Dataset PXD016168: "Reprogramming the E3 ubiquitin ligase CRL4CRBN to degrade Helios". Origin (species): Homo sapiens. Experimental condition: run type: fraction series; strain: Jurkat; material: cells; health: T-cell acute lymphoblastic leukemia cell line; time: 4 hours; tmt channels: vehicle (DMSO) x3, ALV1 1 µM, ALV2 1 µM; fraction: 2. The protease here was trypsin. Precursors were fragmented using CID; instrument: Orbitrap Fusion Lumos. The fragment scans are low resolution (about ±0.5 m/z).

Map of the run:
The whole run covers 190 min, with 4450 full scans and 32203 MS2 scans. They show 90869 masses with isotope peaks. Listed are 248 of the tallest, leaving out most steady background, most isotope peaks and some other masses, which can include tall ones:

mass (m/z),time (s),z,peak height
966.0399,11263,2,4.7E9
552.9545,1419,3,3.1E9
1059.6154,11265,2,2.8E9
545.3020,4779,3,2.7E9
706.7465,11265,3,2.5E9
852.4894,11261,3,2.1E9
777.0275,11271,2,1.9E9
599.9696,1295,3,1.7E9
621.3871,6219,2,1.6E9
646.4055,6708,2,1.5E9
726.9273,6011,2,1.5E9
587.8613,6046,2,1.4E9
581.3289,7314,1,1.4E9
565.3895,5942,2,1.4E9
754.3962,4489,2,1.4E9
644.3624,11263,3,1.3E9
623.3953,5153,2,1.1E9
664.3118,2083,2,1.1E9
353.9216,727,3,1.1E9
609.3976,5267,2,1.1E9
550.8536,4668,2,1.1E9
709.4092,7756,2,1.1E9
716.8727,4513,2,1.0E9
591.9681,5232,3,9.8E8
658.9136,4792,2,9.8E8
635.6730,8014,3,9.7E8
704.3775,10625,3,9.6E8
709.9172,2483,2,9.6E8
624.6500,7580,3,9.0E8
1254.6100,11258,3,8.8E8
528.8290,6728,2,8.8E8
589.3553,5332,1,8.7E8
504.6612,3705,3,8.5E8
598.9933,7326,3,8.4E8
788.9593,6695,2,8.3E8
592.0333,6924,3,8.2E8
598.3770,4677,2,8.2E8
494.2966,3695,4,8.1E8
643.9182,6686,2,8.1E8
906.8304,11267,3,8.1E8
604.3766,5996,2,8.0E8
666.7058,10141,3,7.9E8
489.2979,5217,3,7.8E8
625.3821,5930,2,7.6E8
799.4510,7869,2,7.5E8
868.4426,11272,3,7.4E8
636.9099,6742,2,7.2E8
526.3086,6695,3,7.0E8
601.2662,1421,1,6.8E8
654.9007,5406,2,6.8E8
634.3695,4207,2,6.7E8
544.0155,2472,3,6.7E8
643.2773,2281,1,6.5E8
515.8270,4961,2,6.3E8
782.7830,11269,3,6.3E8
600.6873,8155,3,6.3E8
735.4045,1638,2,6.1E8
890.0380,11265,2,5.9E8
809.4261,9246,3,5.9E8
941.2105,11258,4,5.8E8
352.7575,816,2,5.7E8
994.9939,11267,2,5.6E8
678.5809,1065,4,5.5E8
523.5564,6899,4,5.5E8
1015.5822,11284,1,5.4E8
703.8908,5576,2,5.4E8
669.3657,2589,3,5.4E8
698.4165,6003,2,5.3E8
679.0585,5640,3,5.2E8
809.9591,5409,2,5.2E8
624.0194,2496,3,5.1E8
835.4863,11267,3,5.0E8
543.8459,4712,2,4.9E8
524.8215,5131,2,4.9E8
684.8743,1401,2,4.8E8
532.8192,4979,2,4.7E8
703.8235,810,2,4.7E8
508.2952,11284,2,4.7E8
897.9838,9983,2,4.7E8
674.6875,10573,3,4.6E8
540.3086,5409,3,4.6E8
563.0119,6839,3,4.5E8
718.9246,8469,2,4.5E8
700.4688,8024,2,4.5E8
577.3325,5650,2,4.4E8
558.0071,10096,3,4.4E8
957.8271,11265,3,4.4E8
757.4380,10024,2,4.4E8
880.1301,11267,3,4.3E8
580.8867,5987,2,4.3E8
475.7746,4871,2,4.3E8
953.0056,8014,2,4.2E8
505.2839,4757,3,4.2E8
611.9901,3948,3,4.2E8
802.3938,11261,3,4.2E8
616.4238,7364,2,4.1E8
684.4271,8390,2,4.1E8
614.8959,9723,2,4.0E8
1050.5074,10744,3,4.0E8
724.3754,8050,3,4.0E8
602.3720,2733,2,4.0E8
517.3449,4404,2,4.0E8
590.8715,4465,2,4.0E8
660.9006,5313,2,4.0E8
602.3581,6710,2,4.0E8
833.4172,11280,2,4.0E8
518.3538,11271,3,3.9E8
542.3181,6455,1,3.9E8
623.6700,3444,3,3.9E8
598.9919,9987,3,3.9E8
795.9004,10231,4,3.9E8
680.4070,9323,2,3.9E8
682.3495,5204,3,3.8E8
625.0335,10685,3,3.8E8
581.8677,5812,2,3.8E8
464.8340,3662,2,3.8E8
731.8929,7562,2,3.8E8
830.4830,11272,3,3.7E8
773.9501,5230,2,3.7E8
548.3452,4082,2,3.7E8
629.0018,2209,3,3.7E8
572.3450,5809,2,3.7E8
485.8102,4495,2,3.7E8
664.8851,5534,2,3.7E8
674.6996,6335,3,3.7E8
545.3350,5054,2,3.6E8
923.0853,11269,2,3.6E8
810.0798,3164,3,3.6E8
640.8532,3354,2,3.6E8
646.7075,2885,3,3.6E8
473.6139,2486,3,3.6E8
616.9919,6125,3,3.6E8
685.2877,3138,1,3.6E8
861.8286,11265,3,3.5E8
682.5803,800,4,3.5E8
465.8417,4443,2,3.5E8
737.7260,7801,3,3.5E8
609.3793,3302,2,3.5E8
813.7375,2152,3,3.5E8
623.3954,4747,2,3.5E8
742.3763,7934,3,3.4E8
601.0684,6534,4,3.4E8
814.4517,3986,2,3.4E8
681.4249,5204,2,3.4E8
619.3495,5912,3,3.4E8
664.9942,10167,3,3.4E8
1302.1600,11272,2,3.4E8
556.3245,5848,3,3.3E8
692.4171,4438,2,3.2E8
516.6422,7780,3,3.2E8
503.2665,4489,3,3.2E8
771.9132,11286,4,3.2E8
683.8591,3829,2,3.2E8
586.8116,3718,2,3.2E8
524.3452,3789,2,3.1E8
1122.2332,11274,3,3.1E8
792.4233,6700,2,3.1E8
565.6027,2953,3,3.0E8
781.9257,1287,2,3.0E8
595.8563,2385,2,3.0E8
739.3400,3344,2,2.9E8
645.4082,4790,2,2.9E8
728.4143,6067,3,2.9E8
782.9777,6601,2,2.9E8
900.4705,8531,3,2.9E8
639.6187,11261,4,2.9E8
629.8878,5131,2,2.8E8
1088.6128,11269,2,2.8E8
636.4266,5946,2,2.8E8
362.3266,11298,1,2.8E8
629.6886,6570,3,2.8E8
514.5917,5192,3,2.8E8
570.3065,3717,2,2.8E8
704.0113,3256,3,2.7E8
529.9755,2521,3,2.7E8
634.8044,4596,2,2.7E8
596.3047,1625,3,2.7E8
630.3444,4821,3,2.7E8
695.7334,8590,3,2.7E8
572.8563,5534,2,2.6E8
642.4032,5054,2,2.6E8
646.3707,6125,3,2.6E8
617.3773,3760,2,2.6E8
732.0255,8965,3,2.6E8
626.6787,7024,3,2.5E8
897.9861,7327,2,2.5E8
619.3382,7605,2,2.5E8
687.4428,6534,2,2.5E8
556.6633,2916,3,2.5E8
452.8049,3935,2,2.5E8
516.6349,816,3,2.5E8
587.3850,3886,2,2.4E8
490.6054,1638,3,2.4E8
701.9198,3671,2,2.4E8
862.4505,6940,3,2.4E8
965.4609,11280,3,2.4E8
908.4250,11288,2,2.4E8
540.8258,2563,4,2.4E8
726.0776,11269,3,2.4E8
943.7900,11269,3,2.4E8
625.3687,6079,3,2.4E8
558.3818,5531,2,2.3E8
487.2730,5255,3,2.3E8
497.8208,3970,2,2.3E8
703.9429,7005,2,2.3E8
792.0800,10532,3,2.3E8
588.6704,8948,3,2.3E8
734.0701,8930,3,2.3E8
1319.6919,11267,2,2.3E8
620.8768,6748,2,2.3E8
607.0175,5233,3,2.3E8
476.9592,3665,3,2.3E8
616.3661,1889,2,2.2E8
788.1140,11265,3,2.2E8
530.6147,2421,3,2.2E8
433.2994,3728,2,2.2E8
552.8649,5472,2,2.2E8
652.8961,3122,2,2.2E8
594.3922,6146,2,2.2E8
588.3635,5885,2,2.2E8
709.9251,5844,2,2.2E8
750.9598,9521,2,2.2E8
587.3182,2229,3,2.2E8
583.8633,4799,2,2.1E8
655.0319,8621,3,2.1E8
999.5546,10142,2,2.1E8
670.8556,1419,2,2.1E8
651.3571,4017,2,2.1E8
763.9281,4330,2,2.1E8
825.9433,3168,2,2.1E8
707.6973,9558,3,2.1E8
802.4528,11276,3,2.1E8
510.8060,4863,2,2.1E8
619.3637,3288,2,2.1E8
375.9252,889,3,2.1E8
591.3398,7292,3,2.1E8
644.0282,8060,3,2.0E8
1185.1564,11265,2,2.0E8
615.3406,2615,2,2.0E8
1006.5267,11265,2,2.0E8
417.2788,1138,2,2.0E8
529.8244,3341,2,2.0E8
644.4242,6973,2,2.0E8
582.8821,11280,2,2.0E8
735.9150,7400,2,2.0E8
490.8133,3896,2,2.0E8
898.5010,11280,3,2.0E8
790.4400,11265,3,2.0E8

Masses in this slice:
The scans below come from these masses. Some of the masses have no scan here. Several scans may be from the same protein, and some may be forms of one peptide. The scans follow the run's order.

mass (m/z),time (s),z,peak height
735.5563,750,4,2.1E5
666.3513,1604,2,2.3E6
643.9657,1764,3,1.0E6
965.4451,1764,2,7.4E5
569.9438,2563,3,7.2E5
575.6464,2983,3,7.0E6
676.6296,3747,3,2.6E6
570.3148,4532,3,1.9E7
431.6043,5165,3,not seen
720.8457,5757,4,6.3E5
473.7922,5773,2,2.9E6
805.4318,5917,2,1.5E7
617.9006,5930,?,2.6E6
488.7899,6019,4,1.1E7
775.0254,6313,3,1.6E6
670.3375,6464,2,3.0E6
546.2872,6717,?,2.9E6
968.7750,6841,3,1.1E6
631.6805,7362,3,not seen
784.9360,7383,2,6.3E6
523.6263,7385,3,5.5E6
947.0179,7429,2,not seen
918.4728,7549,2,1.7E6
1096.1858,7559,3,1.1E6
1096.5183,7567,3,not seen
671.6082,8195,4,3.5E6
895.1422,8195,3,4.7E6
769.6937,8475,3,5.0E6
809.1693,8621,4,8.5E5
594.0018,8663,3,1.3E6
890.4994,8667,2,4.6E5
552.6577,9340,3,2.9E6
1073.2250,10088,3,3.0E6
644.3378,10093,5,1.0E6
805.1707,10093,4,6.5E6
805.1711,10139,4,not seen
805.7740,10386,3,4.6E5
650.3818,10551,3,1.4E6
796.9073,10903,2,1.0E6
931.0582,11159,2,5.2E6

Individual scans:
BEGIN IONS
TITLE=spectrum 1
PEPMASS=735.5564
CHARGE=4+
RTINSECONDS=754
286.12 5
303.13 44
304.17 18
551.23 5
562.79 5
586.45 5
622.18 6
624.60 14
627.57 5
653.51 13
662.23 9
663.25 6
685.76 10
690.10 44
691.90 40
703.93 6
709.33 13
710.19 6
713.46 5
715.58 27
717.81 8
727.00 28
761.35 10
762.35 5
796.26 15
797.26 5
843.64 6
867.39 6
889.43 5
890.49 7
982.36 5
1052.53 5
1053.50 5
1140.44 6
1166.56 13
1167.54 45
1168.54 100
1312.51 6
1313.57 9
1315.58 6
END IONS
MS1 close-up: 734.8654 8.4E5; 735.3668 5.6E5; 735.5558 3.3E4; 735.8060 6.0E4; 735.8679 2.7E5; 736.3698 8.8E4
Interpretation: (tmt)-RYESYGMHSDDDANSDASSAC(cam)SER
ID confidence: 0.99
Peaks accounted for: y2-H2O = 286.12; y4 = 551.23; b12³⁺ = 562.79; b13³⁺ = 586.45; y5 = 622.18; b14³⁺ = 624.60; b15³⁺ = 653.51; y13²⁺ or b16-H2O³⁺ = 685.76; b16³⁺ = 691.90; y6 = 709.33; y6 iso1 = 710.19; b17³⁺ = 715.58; y7 = 796.26; y7 iso1 = 797.26; y8 = 867.39; y9 = 982.36; y10-NH3 = 1052.53; y11-NH3 = 1166.56

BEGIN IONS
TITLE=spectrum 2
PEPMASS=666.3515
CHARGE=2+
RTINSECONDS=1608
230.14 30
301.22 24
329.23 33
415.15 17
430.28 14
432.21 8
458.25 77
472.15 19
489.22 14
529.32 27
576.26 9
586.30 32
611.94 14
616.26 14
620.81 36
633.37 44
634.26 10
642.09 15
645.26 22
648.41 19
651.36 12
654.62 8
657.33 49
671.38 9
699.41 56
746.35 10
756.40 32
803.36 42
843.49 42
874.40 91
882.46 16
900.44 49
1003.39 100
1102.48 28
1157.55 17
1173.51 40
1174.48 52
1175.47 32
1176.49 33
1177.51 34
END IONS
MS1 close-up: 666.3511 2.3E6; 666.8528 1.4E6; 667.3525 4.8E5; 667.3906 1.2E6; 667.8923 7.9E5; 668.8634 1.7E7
Interpretation: (tmt)-VEAGLGSGPC(cam)R
ID confidence: 0.99
Peaks accounted for: a1 = 301.22; b1 = 329.23; y3-NH3 = 415.15; a2 = 430.28; y3 = 432.21; b2 = 458.25; y4-NH3 = 472.15; y4 = 489.22; b3 = 529.32; y5 = 576.26; b4 = 586.30; y6-NH3 = 616.26; y6 = 633.37; y6 iso1 = 634.26; precursor-H2O²⁺ = 657.33; a5 = 671.38; b5 = 699.41; y7 = 746.35; b6 = 756.40; y8 = 803.36; b7 = 843.49; y9 = 874.40; b8-H2O = 882.46; b8 = 900.44; y10 = 1003.39; b10 = 1157.55

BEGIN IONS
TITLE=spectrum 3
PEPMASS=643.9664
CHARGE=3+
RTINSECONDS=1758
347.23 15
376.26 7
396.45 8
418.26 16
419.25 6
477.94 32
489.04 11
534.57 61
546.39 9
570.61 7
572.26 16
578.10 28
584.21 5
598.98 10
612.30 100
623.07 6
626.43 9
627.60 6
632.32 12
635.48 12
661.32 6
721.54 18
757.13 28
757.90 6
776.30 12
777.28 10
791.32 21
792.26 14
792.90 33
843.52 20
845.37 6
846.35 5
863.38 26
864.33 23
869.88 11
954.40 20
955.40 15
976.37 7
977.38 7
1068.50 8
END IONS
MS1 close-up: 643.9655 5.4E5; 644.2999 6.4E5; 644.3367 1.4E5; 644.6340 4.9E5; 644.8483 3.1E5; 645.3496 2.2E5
Interpretation: (tmt)-GSEGC(cam)AYLSDDGAATAR
ID confidence: 0.99
Peaks accounted for: y3 = 347.23; y4 = 418.26; y4 iso1 = 419.25; b7²⁺ = 477.94; y10²⁺ = 489.04; b8²⁺ = 534.57; y6 = 546.39; b9²⁺ = 578.10; b10-H2O²⁺ = 626.43; b10²⁺ = 635.48; y7 = 661.32; b12²⁺ = 721.54; b13²⁺ = 757.13; y8 = 776.30; b6 = 791.32; y9-H2O = 845.37; y9 = 863.38; b7 = 954.40; b7 iso1 = 955.40; y10 = 976.37

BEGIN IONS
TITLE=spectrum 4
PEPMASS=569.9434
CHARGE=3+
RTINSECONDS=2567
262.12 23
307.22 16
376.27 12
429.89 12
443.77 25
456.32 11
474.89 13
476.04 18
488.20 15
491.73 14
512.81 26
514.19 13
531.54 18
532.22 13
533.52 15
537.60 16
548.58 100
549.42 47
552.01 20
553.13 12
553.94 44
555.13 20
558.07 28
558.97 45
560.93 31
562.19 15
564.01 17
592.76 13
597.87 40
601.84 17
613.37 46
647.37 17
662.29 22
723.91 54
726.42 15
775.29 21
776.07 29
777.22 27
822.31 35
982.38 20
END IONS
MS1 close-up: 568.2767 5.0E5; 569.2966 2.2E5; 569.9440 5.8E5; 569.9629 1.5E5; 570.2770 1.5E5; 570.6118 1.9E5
Interpretation: (tmt)-VFHLC(cam)C(cam)SSPESR
ID confidence: 0.99
Peaks accounted for: y2 = 262.12; b3²⁺ = 307.22; b5²⁺ = 443.77; y4 = 488.20; y8²⁺ = 491.73; y9²⁺ = 548.58; precursor-H2O³⁺ = 564.01; b8-H2O²⁺ = 601.84; b3 = 613.37; y6 = 662.29; b10²⁺ = 723.91; b4 = 726.42; y7 = 822.31; y8 = 982.38

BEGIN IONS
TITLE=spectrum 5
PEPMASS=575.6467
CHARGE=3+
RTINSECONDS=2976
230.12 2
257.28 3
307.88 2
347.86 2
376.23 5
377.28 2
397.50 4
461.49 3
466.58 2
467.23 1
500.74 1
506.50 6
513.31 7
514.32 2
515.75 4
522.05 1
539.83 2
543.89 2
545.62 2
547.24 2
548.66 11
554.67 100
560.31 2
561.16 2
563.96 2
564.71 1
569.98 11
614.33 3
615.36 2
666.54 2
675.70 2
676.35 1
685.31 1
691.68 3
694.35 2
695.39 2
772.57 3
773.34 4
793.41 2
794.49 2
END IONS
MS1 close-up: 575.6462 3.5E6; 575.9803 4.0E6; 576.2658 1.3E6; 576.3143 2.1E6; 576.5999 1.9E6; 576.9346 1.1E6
Interpretation: (tmt)-GM(ox)IFVC(cam)SATHK(tmt)
ID confidence: 0.99
Peaks accounted for: y2²⁺ = 257.28; y1 = 376.23; y1 iso1 = 377.28; y2 = 513.31; y2 iso1 = 514.32; precursor-H2O³⁺ = 569.98; y3 = 614.33; b5 = 793.41

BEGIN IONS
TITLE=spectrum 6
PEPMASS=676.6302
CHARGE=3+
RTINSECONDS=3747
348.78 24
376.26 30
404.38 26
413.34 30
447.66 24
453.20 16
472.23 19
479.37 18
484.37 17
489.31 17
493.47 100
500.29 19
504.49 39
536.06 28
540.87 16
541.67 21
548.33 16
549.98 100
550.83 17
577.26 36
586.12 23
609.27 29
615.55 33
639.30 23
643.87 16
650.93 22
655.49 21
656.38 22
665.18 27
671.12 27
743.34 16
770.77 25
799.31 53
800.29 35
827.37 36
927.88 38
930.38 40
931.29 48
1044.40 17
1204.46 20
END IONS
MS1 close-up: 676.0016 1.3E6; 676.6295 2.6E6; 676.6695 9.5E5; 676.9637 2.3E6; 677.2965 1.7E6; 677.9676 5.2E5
Interpretation: (tmt)-NQHSEC(cam)LMC(cam)WYDR
ID confidence: 0.99
Peaks accounted for: b4²⁺ = 348.78; b5²⁺ = 413.34; y3 = 453.20; b2 = 472.23; b6-H2O²⁺ = 484.37; b6²⁺ = 493.47; b7-H2O²⁺ = 540.87; b7²⁺ = 549.98; b3 = 609.27; b8²⁺ = 615.55; y4 = 639.30; y5 = 799.31; y5 iso1 = 800.29; b12²⁺ = 927.88; y6 = 930.38

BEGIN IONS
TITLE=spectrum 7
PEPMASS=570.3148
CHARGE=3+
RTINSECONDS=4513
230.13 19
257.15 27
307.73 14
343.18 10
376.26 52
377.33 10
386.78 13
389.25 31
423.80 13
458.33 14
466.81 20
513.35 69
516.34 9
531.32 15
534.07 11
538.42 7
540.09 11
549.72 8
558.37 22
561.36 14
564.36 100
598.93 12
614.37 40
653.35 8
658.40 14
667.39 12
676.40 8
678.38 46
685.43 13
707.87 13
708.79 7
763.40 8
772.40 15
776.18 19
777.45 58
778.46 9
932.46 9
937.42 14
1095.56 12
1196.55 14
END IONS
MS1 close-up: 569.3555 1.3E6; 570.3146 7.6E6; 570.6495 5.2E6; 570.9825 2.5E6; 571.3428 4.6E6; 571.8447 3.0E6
Compared with scan 5, this peptide measures about 16.00 Da lighter. Recurring here: that scan's y1, y2, y2²⁺ and y3. Shifted by that mass: that scan's b5 to 777.45.
Interpretation: (tmt)-GMIFVC(cam)SATHK(tmt)
ID confidence: 0.99
Peaks accounted for: y2²⁺ = 257.15; y3²⁺ = 307.73; y4²⁺ = 343.18; y1 = 376.26; y1 iso1 = 377.33; y5²⁺ = 386.78; b5²⁺ = 389.25; y6²⁺ = 466.81; y2 = 513.35; y7²⁺ = 516.34; b3 = 531.32; precursor-H2O³⁺ = 564.36; b9²⁺ = 598.93; y3 = 614.37; b10-H2O²⁺ = 658.40; b10²⁺ or y4-H2O = 667.39; b4 = 678.38; y4 = 685.43; y5 = 772.40; b5 = 777.45; b5 iso1 = 778.46; y6 = 932.46; b6 = 937.42; b8 = 1095.56; b9 = 1196.55

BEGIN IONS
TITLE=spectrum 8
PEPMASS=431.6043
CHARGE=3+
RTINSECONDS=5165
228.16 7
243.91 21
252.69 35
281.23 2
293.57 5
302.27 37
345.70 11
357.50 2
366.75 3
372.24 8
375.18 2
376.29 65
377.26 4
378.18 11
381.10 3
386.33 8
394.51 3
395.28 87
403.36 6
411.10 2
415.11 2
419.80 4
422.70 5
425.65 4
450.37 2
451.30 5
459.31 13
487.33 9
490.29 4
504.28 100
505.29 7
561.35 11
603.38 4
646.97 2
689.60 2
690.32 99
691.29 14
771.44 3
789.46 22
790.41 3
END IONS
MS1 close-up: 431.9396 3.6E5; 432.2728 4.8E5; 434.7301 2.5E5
Interpretation: (tmt)-FIAEVQK(tmt)
ID confidence: 0.99
Peaks accounted for: y2²⁺ = 252.69; y3²⁺ = 302.27; b4²⁺ = 345.70; y4²⁺ = 366.75; y1 = 376.29; b5-H2O²⁺ = 386.33; b5²⁺ = 395.28; y2-NH3 = 487.33; b2 = 490.29; y2 = 504.28; y2 iso1 = 505.29; b3 = 561.35; y3 = 603.38; b4 = 690.32; b4 iso1 = 691.29; b5-H2O = 771.44; b5 = 789.46; b5 iso1 = 790.41

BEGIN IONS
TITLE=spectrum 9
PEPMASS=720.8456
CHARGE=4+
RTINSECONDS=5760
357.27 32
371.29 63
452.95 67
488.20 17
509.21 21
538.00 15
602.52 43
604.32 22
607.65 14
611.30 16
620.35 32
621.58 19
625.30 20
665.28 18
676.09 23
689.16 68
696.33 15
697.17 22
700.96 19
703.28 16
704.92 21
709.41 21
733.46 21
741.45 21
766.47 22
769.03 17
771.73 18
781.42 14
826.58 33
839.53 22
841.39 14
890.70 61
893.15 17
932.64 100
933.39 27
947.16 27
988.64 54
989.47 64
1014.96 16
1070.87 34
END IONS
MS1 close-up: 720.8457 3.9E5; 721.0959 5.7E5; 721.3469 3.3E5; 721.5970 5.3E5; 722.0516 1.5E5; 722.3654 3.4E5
Interpretation: (tmt)-TC(cam)LHYLGEFGEDQIYEAHQQGR
ID confidence: 0.99
Peaks accounted for: b4²⁺ = 371.29; b5²⁺ = 452.95; y4 = 488.20; b6²⁺ = 509.21; b7²⁺ = 538.00; b8²⁺ = 602.52; b3 = 604.32; y5 = 625.30; b9²⁺ = 676.09; y6 = 696.33; b4 = 741.45; b11²⁺ = 769.03; b12²⁺ = 826.58; y14²⁺ = 839.53; b19³⁺ = 841.39; b13²⁺ = 890.70; y16²⁺ = 932.64; b14²⁺ = 947.16; y8 = 988.64; y18²⁺ = 1070.87

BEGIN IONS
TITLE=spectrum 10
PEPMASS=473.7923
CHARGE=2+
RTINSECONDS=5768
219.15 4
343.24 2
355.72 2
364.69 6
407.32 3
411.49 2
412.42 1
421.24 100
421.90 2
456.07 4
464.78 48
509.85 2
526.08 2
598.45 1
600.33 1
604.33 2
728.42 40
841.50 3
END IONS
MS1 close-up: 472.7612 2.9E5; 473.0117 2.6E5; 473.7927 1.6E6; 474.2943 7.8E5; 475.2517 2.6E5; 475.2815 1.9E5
Interpretation: (tmt)-LLGSQLS
ID confidence: 0.90
Peaks accounted for: y2 = 219.15; b1 = 343.24; precursor-H2O²⁺ = 464.78; b4 = 600.33; y6 = 604.33; b5 = 728.42; b6 = 841.50

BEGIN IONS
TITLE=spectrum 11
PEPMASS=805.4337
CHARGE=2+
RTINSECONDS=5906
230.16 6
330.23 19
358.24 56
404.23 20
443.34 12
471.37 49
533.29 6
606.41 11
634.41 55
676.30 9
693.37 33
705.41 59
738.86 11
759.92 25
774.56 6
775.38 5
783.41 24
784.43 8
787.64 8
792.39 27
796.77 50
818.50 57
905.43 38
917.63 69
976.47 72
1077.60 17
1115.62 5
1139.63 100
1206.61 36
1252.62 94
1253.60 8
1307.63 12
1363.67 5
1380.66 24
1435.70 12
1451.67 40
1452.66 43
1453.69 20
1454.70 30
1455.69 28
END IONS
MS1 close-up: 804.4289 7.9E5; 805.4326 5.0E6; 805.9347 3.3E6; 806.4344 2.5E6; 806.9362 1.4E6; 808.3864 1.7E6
Interpretation: (tmt)-QLYALVC(cam)ETQR
ID confidence: 0.99
Peaks accounted for: a1 = 330.23; b1 = 358.24; y3 = 404.23; a2 = 443.34; b2 = 471.37; y4 = 533.29; a3 = 606.41; b3 = 634.41; y5-NH3 = 676.30; y5 = 693.37; b4 = 705.41; y6-H2O = 774.56; y6 = 792.39; precursor-H2O²⁺ = 796.77; b5 = 818.50; y7 = 905.43; b6 = 917.63; y8 = 976.47; b7 = 1077.60; y9 = 1139.63; b8 = 1206.61; y10 = 1252.62; y10 iso1 = 1253.60; b9 = 1307.63; b10 = 1435.70

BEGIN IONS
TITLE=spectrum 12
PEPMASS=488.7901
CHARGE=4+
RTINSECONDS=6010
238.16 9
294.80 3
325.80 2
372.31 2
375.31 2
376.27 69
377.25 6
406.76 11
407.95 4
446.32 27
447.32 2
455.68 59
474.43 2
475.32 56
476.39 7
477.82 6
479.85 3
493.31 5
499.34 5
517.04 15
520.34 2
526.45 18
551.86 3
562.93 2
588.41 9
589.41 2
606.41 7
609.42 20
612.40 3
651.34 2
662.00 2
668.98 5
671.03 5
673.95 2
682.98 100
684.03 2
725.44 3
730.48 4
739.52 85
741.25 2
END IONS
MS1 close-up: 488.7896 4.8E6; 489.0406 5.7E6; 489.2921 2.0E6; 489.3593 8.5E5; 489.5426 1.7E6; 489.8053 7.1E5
Interpretation: (tmt)-VLGIESHHDFLVK(tmt)
ID confidence: 0.99
Peaks accounted for: y2²⁺ = 238.16; y3²⁺ = 294.80; y1 = 376.27; y1 iso1 = 377.25; b9³⁺ = 406.76; b10³⁺ = 455.68; y2 = 475.32; y2 iso1 = 476.39; b3 = 499.34; b12³⁺ = 526.45; b8²⁺ = 551.86; y3 = 588.41; y3 iso1 = 589.41; y8²⁺ = 606.41; b9²⁺ = 609.42; b4 = 612.40; y9²⁺ = 671.03; b10²⁺ = 682.98; b11-H2O²⁺ = 730.48; b11²⁺ = 739.52

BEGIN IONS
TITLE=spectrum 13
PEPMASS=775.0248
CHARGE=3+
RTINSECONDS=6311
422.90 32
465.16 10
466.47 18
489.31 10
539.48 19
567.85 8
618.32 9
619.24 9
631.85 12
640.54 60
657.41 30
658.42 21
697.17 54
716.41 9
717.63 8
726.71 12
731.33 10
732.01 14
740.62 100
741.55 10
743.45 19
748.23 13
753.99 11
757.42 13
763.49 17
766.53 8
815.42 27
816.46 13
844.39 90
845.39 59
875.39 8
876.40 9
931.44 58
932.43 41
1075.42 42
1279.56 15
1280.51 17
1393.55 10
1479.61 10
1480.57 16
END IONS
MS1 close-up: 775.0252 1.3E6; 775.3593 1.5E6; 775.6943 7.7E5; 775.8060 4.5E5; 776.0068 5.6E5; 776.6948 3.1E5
Interpretation: (tmt)-ELDEVDM(ox)SDLSPEEQWR
ID confidence: 0.99
Peaks accounted for: y6²⁺ = 422.90; y7²⁺ = 466.47; y3 = 489.31; b7²⁺ = 539.48; y4 = 618.32; b9²⁺ = 640.54; b10²⁺ or y11²⁺ = 697.17; b4 = 716.41; b11-H2O²⁺ = 731.33; b11²⁺ = 740.62; b5 = 815.42; b5 iso1 = 816.46; y6 = 844.39; y6 iso1 = 845.39; y7 = 931.44; y7 iso1 = 932.43; b16²⁺ = 1075.42; b9 = 1279.56; y11 = 1393.55; b11 = 1479.61

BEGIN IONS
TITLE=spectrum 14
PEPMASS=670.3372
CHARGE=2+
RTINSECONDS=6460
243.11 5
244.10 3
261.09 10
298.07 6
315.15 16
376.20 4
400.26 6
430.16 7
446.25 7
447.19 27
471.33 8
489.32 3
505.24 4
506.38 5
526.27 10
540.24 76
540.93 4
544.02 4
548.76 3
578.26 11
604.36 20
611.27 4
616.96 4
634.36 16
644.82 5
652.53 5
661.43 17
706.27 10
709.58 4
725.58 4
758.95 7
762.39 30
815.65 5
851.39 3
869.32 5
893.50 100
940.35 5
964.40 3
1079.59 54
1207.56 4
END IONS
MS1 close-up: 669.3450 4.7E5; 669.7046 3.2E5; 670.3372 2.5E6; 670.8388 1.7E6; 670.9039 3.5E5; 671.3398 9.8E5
Interpretation: (tmt)-AVAYQMWQN
ID confidence: 0.99
Peaks accounted for: y2-H2O = 243.11; y2 = 261.09; b2 = 400.26; y3-NH3 = 430.16; y3 = 447.19; b3 = 471.33; y4 = 578.26; b4 = 634.36; precursor-H2O²⁺ = 661.43; y5 = 706.27; b5 = 762.39; y6-H2O = 851.39; y6 = 869.32; b6 = 893.50; y7 = 940.35; b7 = 1079.59; b8 = 1207.56

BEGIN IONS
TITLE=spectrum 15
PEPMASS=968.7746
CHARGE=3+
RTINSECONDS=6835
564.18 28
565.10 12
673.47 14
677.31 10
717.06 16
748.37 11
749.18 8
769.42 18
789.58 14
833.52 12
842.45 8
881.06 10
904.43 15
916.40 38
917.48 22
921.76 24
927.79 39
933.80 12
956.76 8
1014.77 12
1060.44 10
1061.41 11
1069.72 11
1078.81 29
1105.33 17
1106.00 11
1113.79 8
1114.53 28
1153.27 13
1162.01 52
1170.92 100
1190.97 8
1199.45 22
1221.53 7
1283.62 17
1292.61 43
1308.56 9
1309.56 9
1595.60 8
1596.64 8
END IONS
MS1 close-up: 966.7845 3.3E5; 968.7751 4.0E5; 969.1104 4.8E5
Interpretation: unassigned

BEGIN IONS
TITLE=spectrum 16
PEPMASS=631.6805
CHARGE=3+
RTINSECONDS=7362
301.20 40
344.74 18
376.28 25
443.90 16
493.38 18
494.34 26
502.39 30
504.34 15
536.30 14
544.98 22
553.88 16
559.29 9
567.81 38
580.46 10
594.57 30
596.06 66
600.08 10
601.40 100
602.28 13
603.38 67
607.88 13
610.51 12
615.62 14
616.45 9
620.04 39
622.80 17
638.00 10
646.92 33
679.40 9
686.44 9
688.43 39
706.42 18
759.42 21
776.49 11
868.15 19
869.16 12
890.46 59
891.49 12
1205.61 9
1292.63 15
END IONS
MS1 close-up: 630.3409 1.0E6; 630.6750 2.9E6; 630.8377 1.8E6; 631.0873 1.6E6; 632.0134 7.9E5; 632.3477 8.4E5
Interpretation: (tmt)-VEGNFNPFASPQK(tmt)
ID confidence: 0.99
Peaks accounted for: a1 or y3²⁺ = 301.20; y4²⁺ = 344.74; y1 = 376.28; y7-H2O²⁺ = 493.38; b7²⁺ = 494.34; y7²⁺ = 502.39; y2 = 504.34; b8²⁺ = 567.81; b9-H2O²⁺ = 594.57; y3 = 601.40; y3 iso1 = 602.28; b9²⁺ = 603.38; b10-H2O²⁺ = 638.00; b10²⁺ = 646.92; b11-H2O²⁺ = 686.44; y4 = 688.43; b5 = 776.49; b6 = 890.46; b6 iso1 = 891.49; b9 = 1205.61; b10 = 1292.63

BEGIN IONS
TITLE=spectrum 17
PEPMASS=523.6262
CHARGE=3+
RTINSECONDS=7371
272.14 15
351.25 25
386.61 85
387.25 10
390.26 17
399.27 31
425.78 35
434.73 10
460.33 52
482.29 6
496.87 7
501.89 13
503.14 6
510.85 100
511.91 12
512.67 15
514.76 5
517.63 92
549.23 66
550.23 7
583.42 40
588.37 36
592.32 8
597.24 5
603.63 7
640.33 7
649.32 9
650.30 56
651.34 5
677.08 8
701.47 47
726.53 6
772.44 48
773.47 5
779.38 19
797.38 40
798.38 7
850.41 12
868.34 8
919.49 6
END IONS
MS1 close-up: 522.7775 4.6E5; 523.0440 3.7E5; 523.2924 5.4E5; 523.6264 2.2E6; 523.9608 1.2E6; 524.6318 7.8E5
Interpretation: (tmt)-LSSAIAFTYNPR
ID confidence: 0.99
Peaks accounted for: y2 = 272.14; b5²⁺ = 351.25; b6²⁺ = 386.61; y6-H2O²⁺ = 390.26; y6²⁺ = 399.27; y7²⁺ = 434.73; b7²⁺ = 460.33; y8-H2O²⁺ = 482.29; b8-H2O²⁺ = 501.89; b8²⁺ = 510.85; precursor-H2O³⁺ = 517.63; y4 = 549.23; y4 iso1 = 550.23; b9-H2O²⁺ = 583.42; b4 = 588.37; b9²⁺ = 592.32; b10-H2O²⁺ = 640.33; b10²⁺ = 649.32; y5 = 650.30; y5 iso1 = 651.34; b5 = 701.47; b6 = 772.44; b6 iso1 = 773.47; y6-H2O = 779.38; y6 = 797.38; y6 iso1 = 798.38; y7-H2O = 850.41; y7 = 868.34; b7 = 919.49

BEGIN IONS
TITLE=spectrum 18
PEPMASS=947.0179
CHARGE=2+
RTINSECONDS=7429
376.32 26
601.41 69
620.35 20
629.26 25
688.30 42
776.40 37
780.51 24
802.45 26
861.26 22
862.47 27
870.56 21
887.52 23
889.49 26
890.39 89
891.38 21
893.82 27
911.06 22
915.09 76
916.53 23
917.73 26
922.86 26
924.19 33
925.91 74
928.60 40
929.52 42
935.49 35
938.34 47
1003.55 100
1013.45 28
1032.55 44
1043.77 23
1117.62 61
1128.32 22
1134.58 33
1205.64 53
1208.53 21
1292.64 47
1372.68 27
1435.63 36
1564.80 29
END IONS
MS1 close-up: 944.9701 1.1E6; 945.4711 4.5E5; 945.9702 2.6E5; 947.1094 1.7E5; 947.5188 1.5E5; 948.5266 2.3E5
The same neutral mass as scan 16, at another charge. Shared peaks include that scan's b5, b6, b9, b10, y1, y3 and y4.
Interpretation: (tmt)-VEGNFNPFASPQK(tmt)
ID confidence: 0.99
Peaks accounted for: y1 = 376.32; y3 = 601.41; b4 = 629.26; y4 = 688.30; b5 = 776.40; a6 = 862.47; y6-NH3 = 889.49; b6 = 890.39; b6 iso1 = 891.38; precursor-H2O²⁺ = 938.34; y7 = 1003.55; y8 = 1117.62; b8 = 1134.58; b9 = 1205.64; b10 = 1292.64; b11-NH3 = 1372.68; y11 = 1435.63; y12 = 1564.80

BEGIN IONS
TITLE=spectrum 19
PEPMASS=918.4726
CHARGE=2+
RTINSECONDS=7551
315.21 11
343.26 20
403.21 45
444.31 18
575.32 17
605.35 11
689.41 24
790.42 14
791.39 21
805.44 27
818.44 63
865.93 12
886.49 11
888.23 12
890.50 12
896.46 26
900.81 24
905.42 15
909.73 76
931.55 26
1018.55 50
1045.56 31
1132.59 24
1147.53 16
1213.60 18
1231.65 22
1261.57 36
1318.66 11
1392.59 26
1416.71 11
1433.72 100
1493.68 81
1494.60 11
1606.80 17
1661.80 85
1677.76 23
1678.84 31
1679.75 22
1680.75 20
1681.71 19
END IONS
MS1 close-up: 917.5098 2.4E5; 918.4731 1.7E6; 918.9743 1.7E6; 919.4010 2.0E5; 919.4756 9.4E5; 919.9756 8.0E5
Interpretation: (tmt)-LTMNELNSVSDLDR
ID confidence: 0.99
Peaks accounted for: a1 = 315.21; b1 = 343.26; y3 = 403.21; b2 = 444.31; b3 = 575.32; y5 = 605.35; b4 = 689.41; a5 = 790.42; y7 = 791.39; b5 = 818.44; y8 = 905.42; precursor-H2O²⁺ = 909.73; b6 = 931.55; y9 = 1018.55; b7 = 1045.56; b8 = 1132.59; y10 = 1147.53; b9-H2O = 1213.60; b9 = 1231.65; y11 = 1261.57; b10 = 1318.66; y12 = 1392.59; b11-NH3 = 1416.71; b11 = 1433.72; y13 = 1493.68; y13 iso1 = 1494.60; b13 = 1661.80

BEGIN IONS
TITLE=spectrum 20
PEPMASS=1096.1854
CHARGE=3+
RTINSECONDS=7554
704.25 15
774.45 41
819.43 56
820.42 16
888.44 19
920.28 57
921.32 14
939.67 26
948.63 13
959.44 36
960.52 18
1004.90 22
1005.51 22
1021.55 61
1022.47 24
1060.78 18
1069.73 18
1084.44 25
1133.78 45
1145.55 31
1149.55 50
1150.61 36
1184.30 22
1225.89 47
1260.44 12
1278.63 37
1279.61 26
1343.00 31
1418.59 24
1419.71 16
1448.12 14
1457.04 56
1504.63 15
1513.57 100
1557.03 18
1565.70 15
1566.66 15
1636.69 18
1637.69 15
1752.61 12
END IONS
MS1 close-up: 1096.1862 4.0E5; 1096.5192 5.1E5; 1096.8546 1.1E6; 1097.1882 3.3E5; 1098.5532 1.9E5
Interpretation: (tmt)-TTQDVNAGEGSEFADSGIEGATTDTDLLSR
ID confidence: 0.90
Peaks accounted for: y6 = 704.25; b5 = 774.45; y7 = 819.43; y7 iso1 = 820.42; b6 = 888.44; b16²⁺ or y8 = 920.28; b17-H2O²⁺ = 939.67; b17²⁺ = 948.63; b7 = 959.44; b7 iso1 = 960.52; b18²⁺ = 1004.90; y9 = 1021.55; y9 iso1 = 1022.47; b19²⁺ = 1069.73; b21²⁺ = 1133.78; b9 = 1145.55; y11 = 1149.55; y11 iso1 = 1150.61; b22²⁺ = 1184.30; y12 = 1278.63; y12 iso1 = 1279.61; b25²⁺ = 1343.00; b12 = 1418.59; b12 iso1 = 1419.71; b27-H2O²⁺ or b27-NH3²⁺ = 1448.12; b27²⁺ = 1457.04; b28-H2O²⁺ or b28-NH3²⁺ = 1504.63; b28²⁺ = 1513.57; b29²⁺ = 1557.03; b13 = 1565.70; b13 iso1 = 1566.66; b14 = 1636.69; b14 iso1 = 1637.69

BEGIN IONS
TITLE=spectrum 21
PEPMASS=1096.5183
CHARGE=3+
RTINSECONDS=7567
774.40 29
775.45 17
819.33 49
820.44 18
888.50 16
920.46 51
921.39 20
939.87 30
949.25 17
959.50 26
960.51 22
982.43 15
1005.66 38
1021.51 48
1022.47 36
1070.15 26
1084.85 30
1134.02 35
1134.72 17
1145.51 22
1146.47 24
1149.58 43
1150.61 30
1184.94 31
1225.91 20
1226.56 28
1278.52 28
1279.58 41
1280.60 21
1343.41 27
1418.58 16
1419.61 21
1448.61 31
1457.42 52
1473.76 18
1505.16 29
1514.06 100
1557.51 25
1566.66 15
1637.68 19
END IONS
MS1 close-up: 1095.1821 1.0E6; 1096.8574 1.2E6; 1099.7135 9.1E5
Interpretation: (tmt)-TTQDVN(deam)AGEGSEFADSGIEGATTDTDLLSR
ID confidence: 0.35
Lower-ranked matches: (tmt)-TTQ(deam)DVNAGEGSEFADSGIEGATTDTDLLSR (0.10)
Peaks accounted for, assuming the first: b5 = 774.40; b5 iso1 = 775.45; y7 = 819.33; y7 iso1 = 820.44; y8 = 920.46; y8 iso1 = 921.39; b17-H2O²⁺ = 939.87; b17²⁺ = 949.25; b18²⁺ = 1005.66; y9 = 1021.51; y9 iso1 = 1022.47; b19²⁺ = 1070.15; b21²⁺ = 1134.02; b9 = 1146.47; y11 = 1149.58; y11 iso1 = 1150.61; b22²⁺ = 1184.94; y12 = 1278.52; b25²⁺ = 1343.41; b12 = 1419.61; y14 = 1448.61; b27²⁺ = 1457.42; b28²⁺ = 1514.06; b29²⁺ = 1557.51; b13 = 1566.66; b14 = 1637.68

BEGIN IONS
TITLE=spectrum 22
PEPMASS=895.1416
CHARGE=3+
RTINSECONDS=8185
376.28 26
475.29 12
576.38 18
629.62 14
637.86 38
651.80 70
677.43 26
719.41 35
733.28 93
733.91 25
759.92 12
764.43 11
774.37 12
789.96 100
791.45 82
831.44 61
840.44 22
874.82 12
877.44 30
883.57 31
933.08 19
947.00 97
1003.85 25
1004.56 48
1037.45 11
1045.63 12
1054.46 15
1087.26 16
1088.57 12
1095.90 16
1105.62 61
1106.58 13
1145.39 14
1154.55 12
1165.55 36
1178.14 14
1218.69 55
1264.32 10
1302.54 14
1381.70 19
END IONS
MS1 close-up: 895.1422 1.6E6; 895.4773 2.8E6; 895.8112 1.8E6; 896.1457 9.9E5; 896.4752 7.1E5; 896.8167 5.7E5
Interpretation: (tmt)-VFC(cam)QIC(cam)QHYLTNVNTTVK(tmt)
ID confidence: 0.99
Peaks accounted for: y1 = 376.28; y2 = 475.29; y3 = 576.38; b8²⁺ = 651.80; y4 = 677.43; b9²⁺ = 733.28; y11²⁺ = 759.92; b4 = 764.43; y5-NH3 = 774.37; b10²⁺ = 789.96; y5 = 791.45; b11-H2O²⁺ = 831.44; b11²⁺ = 840.44; b5 = 877.44; b13²⁺ = 947.00; b14²⁺ = 1003.85; y7 = 1004.56; b6 = 1037.45; b15-H2O²⁺ = 1045.63; b15²⁺ = 1054.46; y8-NH3 = 1088.57; y8 = 1105.62; y8 iso1 = 1106.58; b17²⁺ = 1154.55; b7 = 1165.55; y17²⁺ = 1178.14; y9 = 1218.69; b8 = 1302.54; y10 = 1381.70

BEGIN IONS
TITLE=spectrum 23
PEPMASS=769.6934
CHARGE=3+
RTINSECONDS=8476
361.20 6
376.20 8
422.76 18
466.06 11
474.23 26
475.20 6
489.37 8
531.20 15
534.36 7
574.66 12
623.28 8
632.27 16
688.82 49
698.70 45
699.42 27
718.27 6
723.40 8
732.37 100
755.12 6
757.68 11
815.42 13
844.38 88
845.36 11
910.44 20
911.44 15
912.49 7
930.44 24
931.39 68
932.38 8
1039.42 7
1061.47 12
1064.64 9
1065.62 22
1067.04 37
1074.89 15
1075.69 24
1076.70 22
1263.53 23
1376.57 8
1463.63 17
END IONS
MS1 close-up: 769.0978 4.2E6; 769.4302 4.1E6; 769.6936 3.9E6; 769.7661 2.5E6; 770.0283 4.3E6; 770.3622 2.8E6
Against scan 13, the neutral mass is about 15.99 Da lighter. Recurring here: scan 13's b5, y3, y6, y6²⁺ and y7. Shifted by that mass, divided by the ion's charge: scan 13's b7²⁺ to 531.20, b9 to 1263.53, b9²⁺ to 632.27, b11 to 1463.63, b11²⁺ to 732.37.
Interpretation: (tmt)-ELDEVDMSDLSPEEQWR
ID confidence: 0.99
Peaks accounted for: y2 = 361.20; y6²⁺ = 422.76; y3 = 489.37; b7²⁺ = 531.20; b8²⁺ = 574.66; b9-H2O²⁺ = 623.28; b9²⁺ = 632.27; b10²⁺ = 688.82; b11-H2O²⁺ = 723.40; b11²⁺ = 732.37; b5 = 815.42; y6 = 844.38; b6 = 930.44; y7 = 931.39; y7 iso1 = 932.38; b7 = 1061.47; b16²⁺ = 1067.04; b9 = 1263.53; b10 = 1376.57; b11 = 1463.63

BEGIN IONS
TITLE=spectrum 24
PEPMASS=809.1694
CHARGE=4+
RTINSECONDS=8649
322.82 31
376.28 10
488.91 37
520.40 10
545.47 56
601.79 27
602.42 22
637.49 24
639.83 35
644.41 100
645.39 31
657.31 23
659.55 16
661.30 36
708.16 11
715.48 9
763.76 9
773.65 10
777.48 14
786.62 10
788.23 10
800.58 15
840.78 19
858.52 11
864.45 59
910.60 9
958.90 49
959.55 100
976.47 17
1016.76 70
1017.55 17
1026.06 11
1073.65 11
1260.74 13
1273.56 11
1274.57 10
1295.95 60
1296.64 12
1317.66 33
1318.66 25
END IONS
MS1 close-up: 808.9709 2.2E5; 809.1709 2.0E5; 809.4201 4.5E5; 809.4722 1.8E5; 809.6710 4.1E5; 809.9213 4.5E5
Interpretation: (tmt)-ASC(cam)LPAM(ox)LLDPPPGSHVIDAC(cam)AAPGNK(tmt)
ID confidence: 0.90
Peaks accounted for: y4²⁺ = 322.82; y1 = 376.28; b7²⁺ = 488.91; b8²⁺ = 545.47; y17³⁺ = 639.83; y4 = 644.41; y4 iso1 = 645.39; b10²⁺ = 659.55; b4 = 661.30; y5 = 715.48; y6 = 786.62; y23³⁺ = 858.52; y16²⁺ = 910.60; y17²⁺ = 958.90; b7 = 976.47; y18²⁺ = 1016.76; y8 = 1017.55; b23²⁺ = 1295.95; b10 = 1317.66; b10 iso1 = 1318.66

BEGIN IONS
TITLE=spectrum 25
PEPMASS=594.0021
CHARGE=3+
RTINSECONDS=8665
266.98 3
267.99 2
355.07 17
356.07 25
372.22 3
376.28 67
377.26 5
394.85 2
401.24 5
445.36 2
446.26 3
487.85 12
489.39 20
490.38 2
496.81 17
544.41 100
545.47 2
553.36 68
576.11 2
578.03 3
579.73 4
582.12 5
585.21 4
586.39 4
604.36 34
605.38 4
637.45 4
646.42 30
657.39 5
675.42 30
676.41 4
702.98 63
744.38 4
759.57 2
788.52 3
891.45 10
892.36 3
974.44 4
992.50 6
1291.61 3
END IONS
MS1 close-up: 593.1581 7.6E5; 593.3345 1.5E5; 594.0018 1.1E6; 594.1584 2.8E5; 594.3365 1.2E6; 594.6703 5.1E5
Interpretation: (tmt)-AENEAFTLADLK(tmt)
ID confidence: 0.99
Peaks accounted for: y1 = 376.28; y1 iso1 = 377.26; y6²⁺ = 445.36; b6²⁺ = 446.26; b7-H2O²⁺ = 487.85; y2 = 489.39; y2 iso1 = 490.38; b7²⁺ = 496.81; b8-H2O²⁺ or b3 = 544.41; b8²⁺ = 553.36; b9-H2O²⁺ = 579.73; y3 = 604.36; y3 iso1 = 605.38; b10-H2O²⁺ = 637.45; b10²⁺ = 646.42; y4-H2O = 657.39; y4 = 675.42; y4 iso1 = 676.41; b11²⁺ = 702.98; b5 = 744.38; y5 = 788.52; b6 = 891.45; b6 iso1 = 892.36; b7-H2O = 974.44; b7 = 992.50; b10 = 1291.61

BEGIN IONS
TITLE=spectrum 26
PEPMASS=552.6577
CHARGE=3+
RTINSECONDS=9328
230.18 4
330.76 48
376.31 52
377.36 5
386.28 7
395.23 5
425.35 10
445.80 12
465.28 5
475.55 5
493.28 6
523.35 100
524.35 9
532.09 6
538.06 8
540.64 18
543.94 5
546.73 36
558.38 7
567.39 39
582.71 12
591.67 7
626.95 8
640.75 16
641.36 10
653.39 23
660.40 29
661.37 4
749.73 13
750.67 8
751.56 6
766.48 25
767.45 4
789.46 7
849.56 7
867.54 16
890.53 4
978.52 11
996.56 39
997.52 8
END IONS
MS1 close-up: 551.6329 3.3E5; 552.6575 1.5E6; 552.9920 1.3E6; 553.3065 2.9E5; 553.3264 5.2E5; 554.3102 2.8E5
Interpretation: (tmt)-FYLLTEHFK(tmt)
ID confidence: 0.99
Peaks accounted for: y3²⁺ = 330.76; y1 = 376.31; y4-H2O²⁺ = 386.28; y4²⁺ = 395.23; b5-H2O²⁺ = 425.35; y5²⁺ = 445.80; y6-H2O²⁺ = 493.28; y2 = 523.35; y2 iso1 = 524.35; precursor-H2O³⁺ = 546.73; b7²⁺ = 567.39; b8²⁺ or y8²⁺ = 640.75; b3 = 653.39; y3 = 660.40; y3 iso1 = 661.37; b4 = 766.48; b4 iso1 = 767.45; y4 = 789.46; b5-H2O = 849.56; b5 = 867.54; y5 = 890.53; b6-H2O = 978.52; b6 = 996.56; b6 iso1 = 997.52

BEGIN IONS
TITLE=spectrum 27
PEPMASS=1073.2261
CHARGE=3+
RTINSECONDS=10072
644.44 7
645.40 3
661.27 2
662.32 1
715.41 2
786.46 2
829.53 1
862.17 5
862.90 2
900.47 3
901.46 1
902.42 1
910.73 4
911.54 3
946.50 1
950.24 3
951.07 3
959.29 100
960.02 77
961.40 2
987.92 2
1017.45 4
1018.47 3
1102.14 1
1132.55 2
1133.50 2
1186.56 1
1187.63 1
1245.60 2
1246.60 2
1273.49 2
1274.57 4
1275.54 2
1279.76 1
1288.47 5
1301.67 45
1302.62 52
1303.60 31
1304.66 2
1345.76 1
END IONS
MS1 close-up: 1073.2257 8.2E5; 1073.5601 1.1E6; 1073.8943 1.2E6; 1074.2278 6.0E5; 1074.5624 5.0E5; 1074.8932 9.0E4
Relative to scan 24, the neutral mass is about 15.99 Da lighter. Shared peaks include that scan's y4, y8, y16²⁺ and y17²⁺. Shifted by that mass: that scan's b10 to 1301.67.
Interpretation: (tmt)-ASC(cam)LPAMLLDPPPGSHVIDAC(cam)AAPGNK(tmt)
ID confidence: 0.99
Peaks accounted for: y4 = 644.44; y4 iso1 = 645.40; y15²⁺ = 862.17; y16²⁺ = 910.73; y17²⁺ = 959.29; y8 = 1017.45; y8 iso1 = 1018.47; y9 = 1132.55; y9 iso1 = 1133.50; y10 = 1245.60; y10 iso1 = 1246.60; b10 = 1301.67

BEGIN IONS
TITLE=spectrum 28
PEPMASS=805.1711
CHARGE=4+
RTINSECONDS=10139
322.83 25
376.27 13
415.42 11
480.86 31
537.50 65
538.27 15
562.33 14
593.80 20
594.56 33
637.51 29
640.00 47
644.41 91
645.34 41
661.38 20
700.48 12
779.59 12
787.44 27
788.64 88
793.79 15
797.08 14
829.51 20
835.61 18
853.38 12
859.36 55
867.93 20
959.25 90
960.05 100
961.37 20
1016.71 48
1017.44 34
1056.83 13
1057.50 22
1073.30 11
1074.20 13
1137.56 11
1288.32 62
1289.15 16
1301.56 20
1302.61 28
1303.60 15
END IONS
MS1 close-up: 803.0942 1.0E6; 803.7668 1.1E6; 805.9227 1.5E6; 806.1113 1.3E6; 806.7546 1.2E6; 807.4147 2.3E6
Same neutral mass as scan 27, in a different charge state. Shared peaks include that scan's b10, y4, y8 and y17²⁺.
Interpretation: (tmt)-ASC(cam)LPAMLLDPPPGSHVIDAC(cam)AAPGNK(tmt)
ID confidence: 0.90
Peaks accounted for: y4²⁺ = 322.83; y1 = 376.27; b6²⁺ = 415.42; b7²⁺ = 480.86; b8²⁺ = 537.50; b9²⁺ = 593.80; y17³⁺ = 640.00; y4 = 644.41; y4 iso1 = 645.34; b4 = 661.38; b13²⁺ = 797.08; b6 = 829.51; y17²⁺ = 959.25; y18²⁺ = 1016.71; y8 = 1017.44; y19²⁺ = 1073.30; b10 = 1301.56

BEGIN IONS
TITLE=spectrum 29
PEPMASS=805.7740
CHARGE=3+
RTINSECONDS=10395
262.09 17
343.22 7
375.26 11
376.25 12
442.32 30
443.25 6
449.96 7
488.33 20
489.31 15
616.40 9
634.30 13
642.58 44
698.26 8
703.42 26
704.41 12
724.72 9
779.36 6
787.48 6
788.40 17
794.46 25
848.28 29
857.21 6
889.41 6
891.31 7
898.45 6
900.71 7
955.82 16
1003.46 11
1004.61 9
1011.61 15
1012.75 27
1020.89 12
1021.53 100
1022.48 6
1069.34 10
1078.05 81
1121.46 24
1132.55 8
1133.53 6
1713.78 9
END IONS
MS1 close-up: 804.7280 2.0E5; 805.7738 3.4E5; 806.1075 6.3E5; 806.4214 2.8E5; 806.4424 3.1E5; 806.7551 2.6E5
Interpretation: (tmt)-IVPSTNGISNAENSVSQLISR
ID confidence: 0.99
Peaks accounted for: y2 = 262.09; b1 = 343.22; y3 = 375.26; b2 = 442.32; b2 iso1 = 443.25; b7²⁺ = 449.96; y4 = 488.33; y5 = 616.40; b11²⁺ = 642.58; y6 = 703.42; y6 iso1 = 704.41; y15²⁺ = 788.40; b15²⁺ = 857.21; y8 = 889.41; b7 = 898.45; b16²⁺ = 900.71; y9 = 1003.46; y9 iso1 = 1004.61; b8 = 1011.61; b18²⁺ = 1021.53; b19²⁺ = 1078.05; b20²⁺ = 1121.46; y10 = 1132.55; y10 iso1 = 1133.53

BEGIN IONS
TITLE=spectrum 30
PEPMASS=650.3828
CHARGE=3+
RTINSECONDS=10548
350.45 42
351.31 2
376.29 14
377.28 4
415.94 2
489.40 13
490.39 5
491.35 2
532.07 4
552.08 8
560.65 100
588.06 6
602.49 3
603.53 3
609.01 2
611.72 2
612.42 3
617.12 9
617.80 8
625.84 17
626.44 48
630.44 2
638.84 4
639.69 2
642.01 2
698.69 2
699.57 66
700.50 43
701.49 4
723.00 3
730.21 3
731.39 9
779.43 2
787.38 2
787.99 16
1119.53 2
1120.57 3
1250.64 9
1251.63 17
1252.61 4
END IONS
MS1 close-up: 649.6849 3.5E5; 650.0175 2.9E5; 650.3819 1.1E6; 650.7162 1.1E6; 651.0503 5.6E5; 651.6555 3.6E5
Interpretation: (tmt)-YLSNLQNGMPLLK(tmt)
ID confidence: 0.99
Peaks accounted for: y4²⁺ = 350.45; y1 = 376.29; y1 iso1 = 377.28; y5²⁺ = 415.94; y2 = 489.40; y2 iso1 = 490.39; b7²⁺ = 532.07; b8²⁺ = 560.65; y3 = 602.49; b9-H2O²⁺ = 617.12; b9²⁺ = 625.84; y4 = 699.57; b11²⁺ = 731.39; b12²⁺ = 787.38; b8 = 1119.53; b9 = 1250.64

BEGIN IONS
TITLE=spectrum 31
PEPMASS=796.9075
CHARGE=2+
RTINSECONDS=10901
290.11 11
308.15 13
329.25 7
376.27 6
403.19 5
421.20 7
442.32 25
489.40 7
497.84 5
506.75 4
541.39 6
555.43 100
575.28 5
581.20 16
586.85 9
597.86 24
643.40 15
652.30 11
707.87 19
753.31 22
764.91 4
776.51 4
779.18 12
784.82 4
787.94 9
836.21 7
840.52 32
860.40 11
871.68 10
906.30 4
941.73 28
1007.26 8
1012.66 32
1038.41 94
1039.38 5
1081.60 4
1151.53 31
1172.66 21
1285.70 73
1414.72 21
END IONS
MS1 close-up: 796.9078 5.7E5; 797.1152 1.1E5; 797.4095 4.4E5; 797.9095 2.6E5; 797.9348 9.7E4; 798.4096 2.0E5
Interpretation: (tmt)-VILPGMTAC(cam)IEC(cam)
ID confidence: 0.99
Peaks accounted for: y2-H2O = 290.11; y2 = 308.15; b1 = 329.25; y3-H2O = 403.19; y3 = 421.20; b2 = 442.32; b3 = 555.43; y4 = 581.20; y5 = 652.30; y6 = 753.31; precursor-H2O²⁺ = 787.94; b6 = 840.52; b7 = 941.73; b8 = 1012.66; y9 = 1038.41; y9 iso1 = 1039.38; y10 = 1151.53; b9 = 1172.66; b10 = 1285.70; b11 = 1414.72

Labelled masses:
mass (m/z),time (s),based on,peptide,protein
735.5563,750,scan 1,(tmt)-RYESYGMHSDDDANSDASSAC(cam)SER,CLASP2
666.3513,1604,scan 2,(tmt)-VEAGLGSGPC(cam)R,MMS19
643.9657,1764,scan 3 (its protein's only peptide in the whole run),(tmt)-GSEGC(cam)AYLSDDGAATAR,CLEC2B (rests on one peptide)
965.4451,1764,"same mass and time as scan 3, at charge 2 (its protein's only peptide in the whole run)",(tmt)-GSEGC(cam)AYLSDDGAATAR,CLEC2B (rests on one peptide)
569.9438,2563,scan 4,(tmt)-VFHLC(cam)C(cam)SSPESR,TIAM1
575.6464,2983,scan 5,(tmt)-GM(ox)IFVC(cam)SATHK(tmt),SF3B3
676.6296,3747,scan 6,(tmt)-NQHSEC(cam)LMC(cam)WYDR,XRN1
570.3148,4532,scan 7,(tmt)-GMIFVC(cam)SATHK(tmt),SF3B3
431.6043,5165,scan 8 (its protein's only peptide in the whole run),(tmt)-FIAEVQK(tmt),MAGED1 (rests on one peptide)
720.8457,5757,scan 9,(tmt)-TC(cam)LHYLGEFGEDQIYEAHQQGR,MZB1
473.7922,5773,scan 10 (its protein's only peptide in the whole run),(tmt)-LLGSQLS,UBQLN4 (rests on one peptide)
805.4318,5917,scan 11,(tmt)-QLYALVC(cam)ETQR,NSUN5
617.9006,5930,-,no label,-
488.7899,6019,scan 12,(tmt)-VLGIESHHDFLVK(tmt),ARMCX3
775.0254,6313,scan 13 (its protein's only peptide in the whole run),(tmt)-ELDEVDM(ox)SDLSPEEQWR,RNF121 (rests on one peptide)
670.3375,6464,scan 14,(tmt)-AVAYQMWQN,MZB1
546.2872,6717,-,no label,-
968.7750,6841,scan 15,no label,-
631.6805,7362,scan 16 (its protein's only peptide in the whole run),(tmt)-VEGNFNPFASPQK(tmt),ILRUN (rests on one peptide)
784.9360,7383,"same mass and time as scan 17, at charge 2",(tmt)-LSSAIAFTYNPR,LRBA
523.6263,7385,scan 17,(tmt)-LSSAIAFTYNPR,LRBA
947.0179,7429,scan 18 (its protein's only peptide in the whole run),(tmt)-VEGNFNPFASPQK(tmt),ILRUN (rests on one peptide)
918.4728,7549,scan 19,(tmt)-LTMNELNSVSDLDR,TARBP1
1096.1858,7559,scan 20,(tmt)-TTQDVNAGEGSEFADSGIEGATTDTDLLSR,TIAM1
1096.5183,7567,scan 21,(tmt)-TTQDVN(deam)AGEGSEFADSGIEGATTDTDLLSR (only a guess),"TIAM1, if the peptide is right"
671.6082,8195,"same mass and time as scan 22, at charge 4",(tmt)-VFC(cam)QIC(cam)QHYLTNVNTTVK(tmt),STAG2
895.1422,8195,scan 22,(tmt)-VFC(cam)QIC(cam)QHYLTNVNTTVK(tmt),STAG2
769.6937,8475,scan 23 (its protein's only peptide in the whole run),(tmt)-ELDEVDMSDLSPEEQWR,RNF121 (rests on one peptide)
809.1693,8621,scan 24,(tmt)-ASC(cam)LPAM(ox)LLDPPPGSHVIDAC(cam)AAPGNK(tmt),NSUN5
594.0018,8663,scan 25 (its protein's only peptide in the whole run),(tmt)-AENEAFTLADLK(tmt),GPATCH3 (rests on one peptide)
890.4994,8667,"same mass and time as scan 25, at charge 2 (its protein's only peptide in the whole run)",(tmt)-AENEAFTLADLK(tmt),GPATCH3 (rests on one peptide)
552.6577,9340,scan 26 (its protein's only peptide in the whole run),(tmt)-FYLLTEHFK(tmt),ZNF121 (rests on one peptide)
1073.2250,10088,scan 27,(tmt)-ASC(cam)LPAMLLDPPPGSHVIDAC(cam)AAPGNK(tmt),NSUN5
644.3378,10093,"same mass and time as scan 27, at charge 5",(tmt)-ASC(cam)LPAMLLDPPPGSHVIDAC(cam)AAPGNK(tmt),NSUN5
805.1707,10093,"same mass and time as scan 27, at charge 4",(tmt)-ASC(cam)LPAMLLDPPPGSHVIDAC(cam)AAPGNK(tmt),NSUN5
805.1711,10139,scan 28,(tmt)-ASC(cam)LPAMLLDPPPGSHVIDAC(cam)AAPGNK(tmt),NSUN5
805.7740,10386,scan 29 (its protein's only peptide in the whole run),(tmt)-IVPSTNGISNAENSVSQLISR,RC3H2 (rests on one peptide)
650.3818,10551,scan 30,(tmt)-YLSNLQNGMPLLK(tmt),LRBA
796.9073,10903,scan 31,(tmt)-VILPGMTAC(cam)IEC(cam),UBA3
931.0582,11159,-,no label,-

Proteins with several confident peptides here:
- Scans 4 and 20: 2 peptides of Rho guanine nucleotide exchange factor TIAM1 (TIAM1, Q13009). These scans cover residues 319-348 and 1372-1383 of its 1591 residues. Scan 21 may belong here too.
- Scans 9 and 14: 2 peptides of Marginal zone B- and B1-cell-specific protein (MZB1, Q8WU39). These scans cover residues 55-63 and 142-163 of its 189 residues.
- Scans 11, 24, 27 and 28: 2 peptides of 28S rRNA (cytosine-C(5))-methyltransferase (NSUN5, Q96P11). These scans cover residues 35-45 and 214-240 of its 429 residues.
- Scans 17 and 30: 2 peptides of Lipopolysaccharide-responsive and beige-like anchor protein (LRBA, P50851). These scans cover residues 413-424 and 554-566 of its 2863 residues.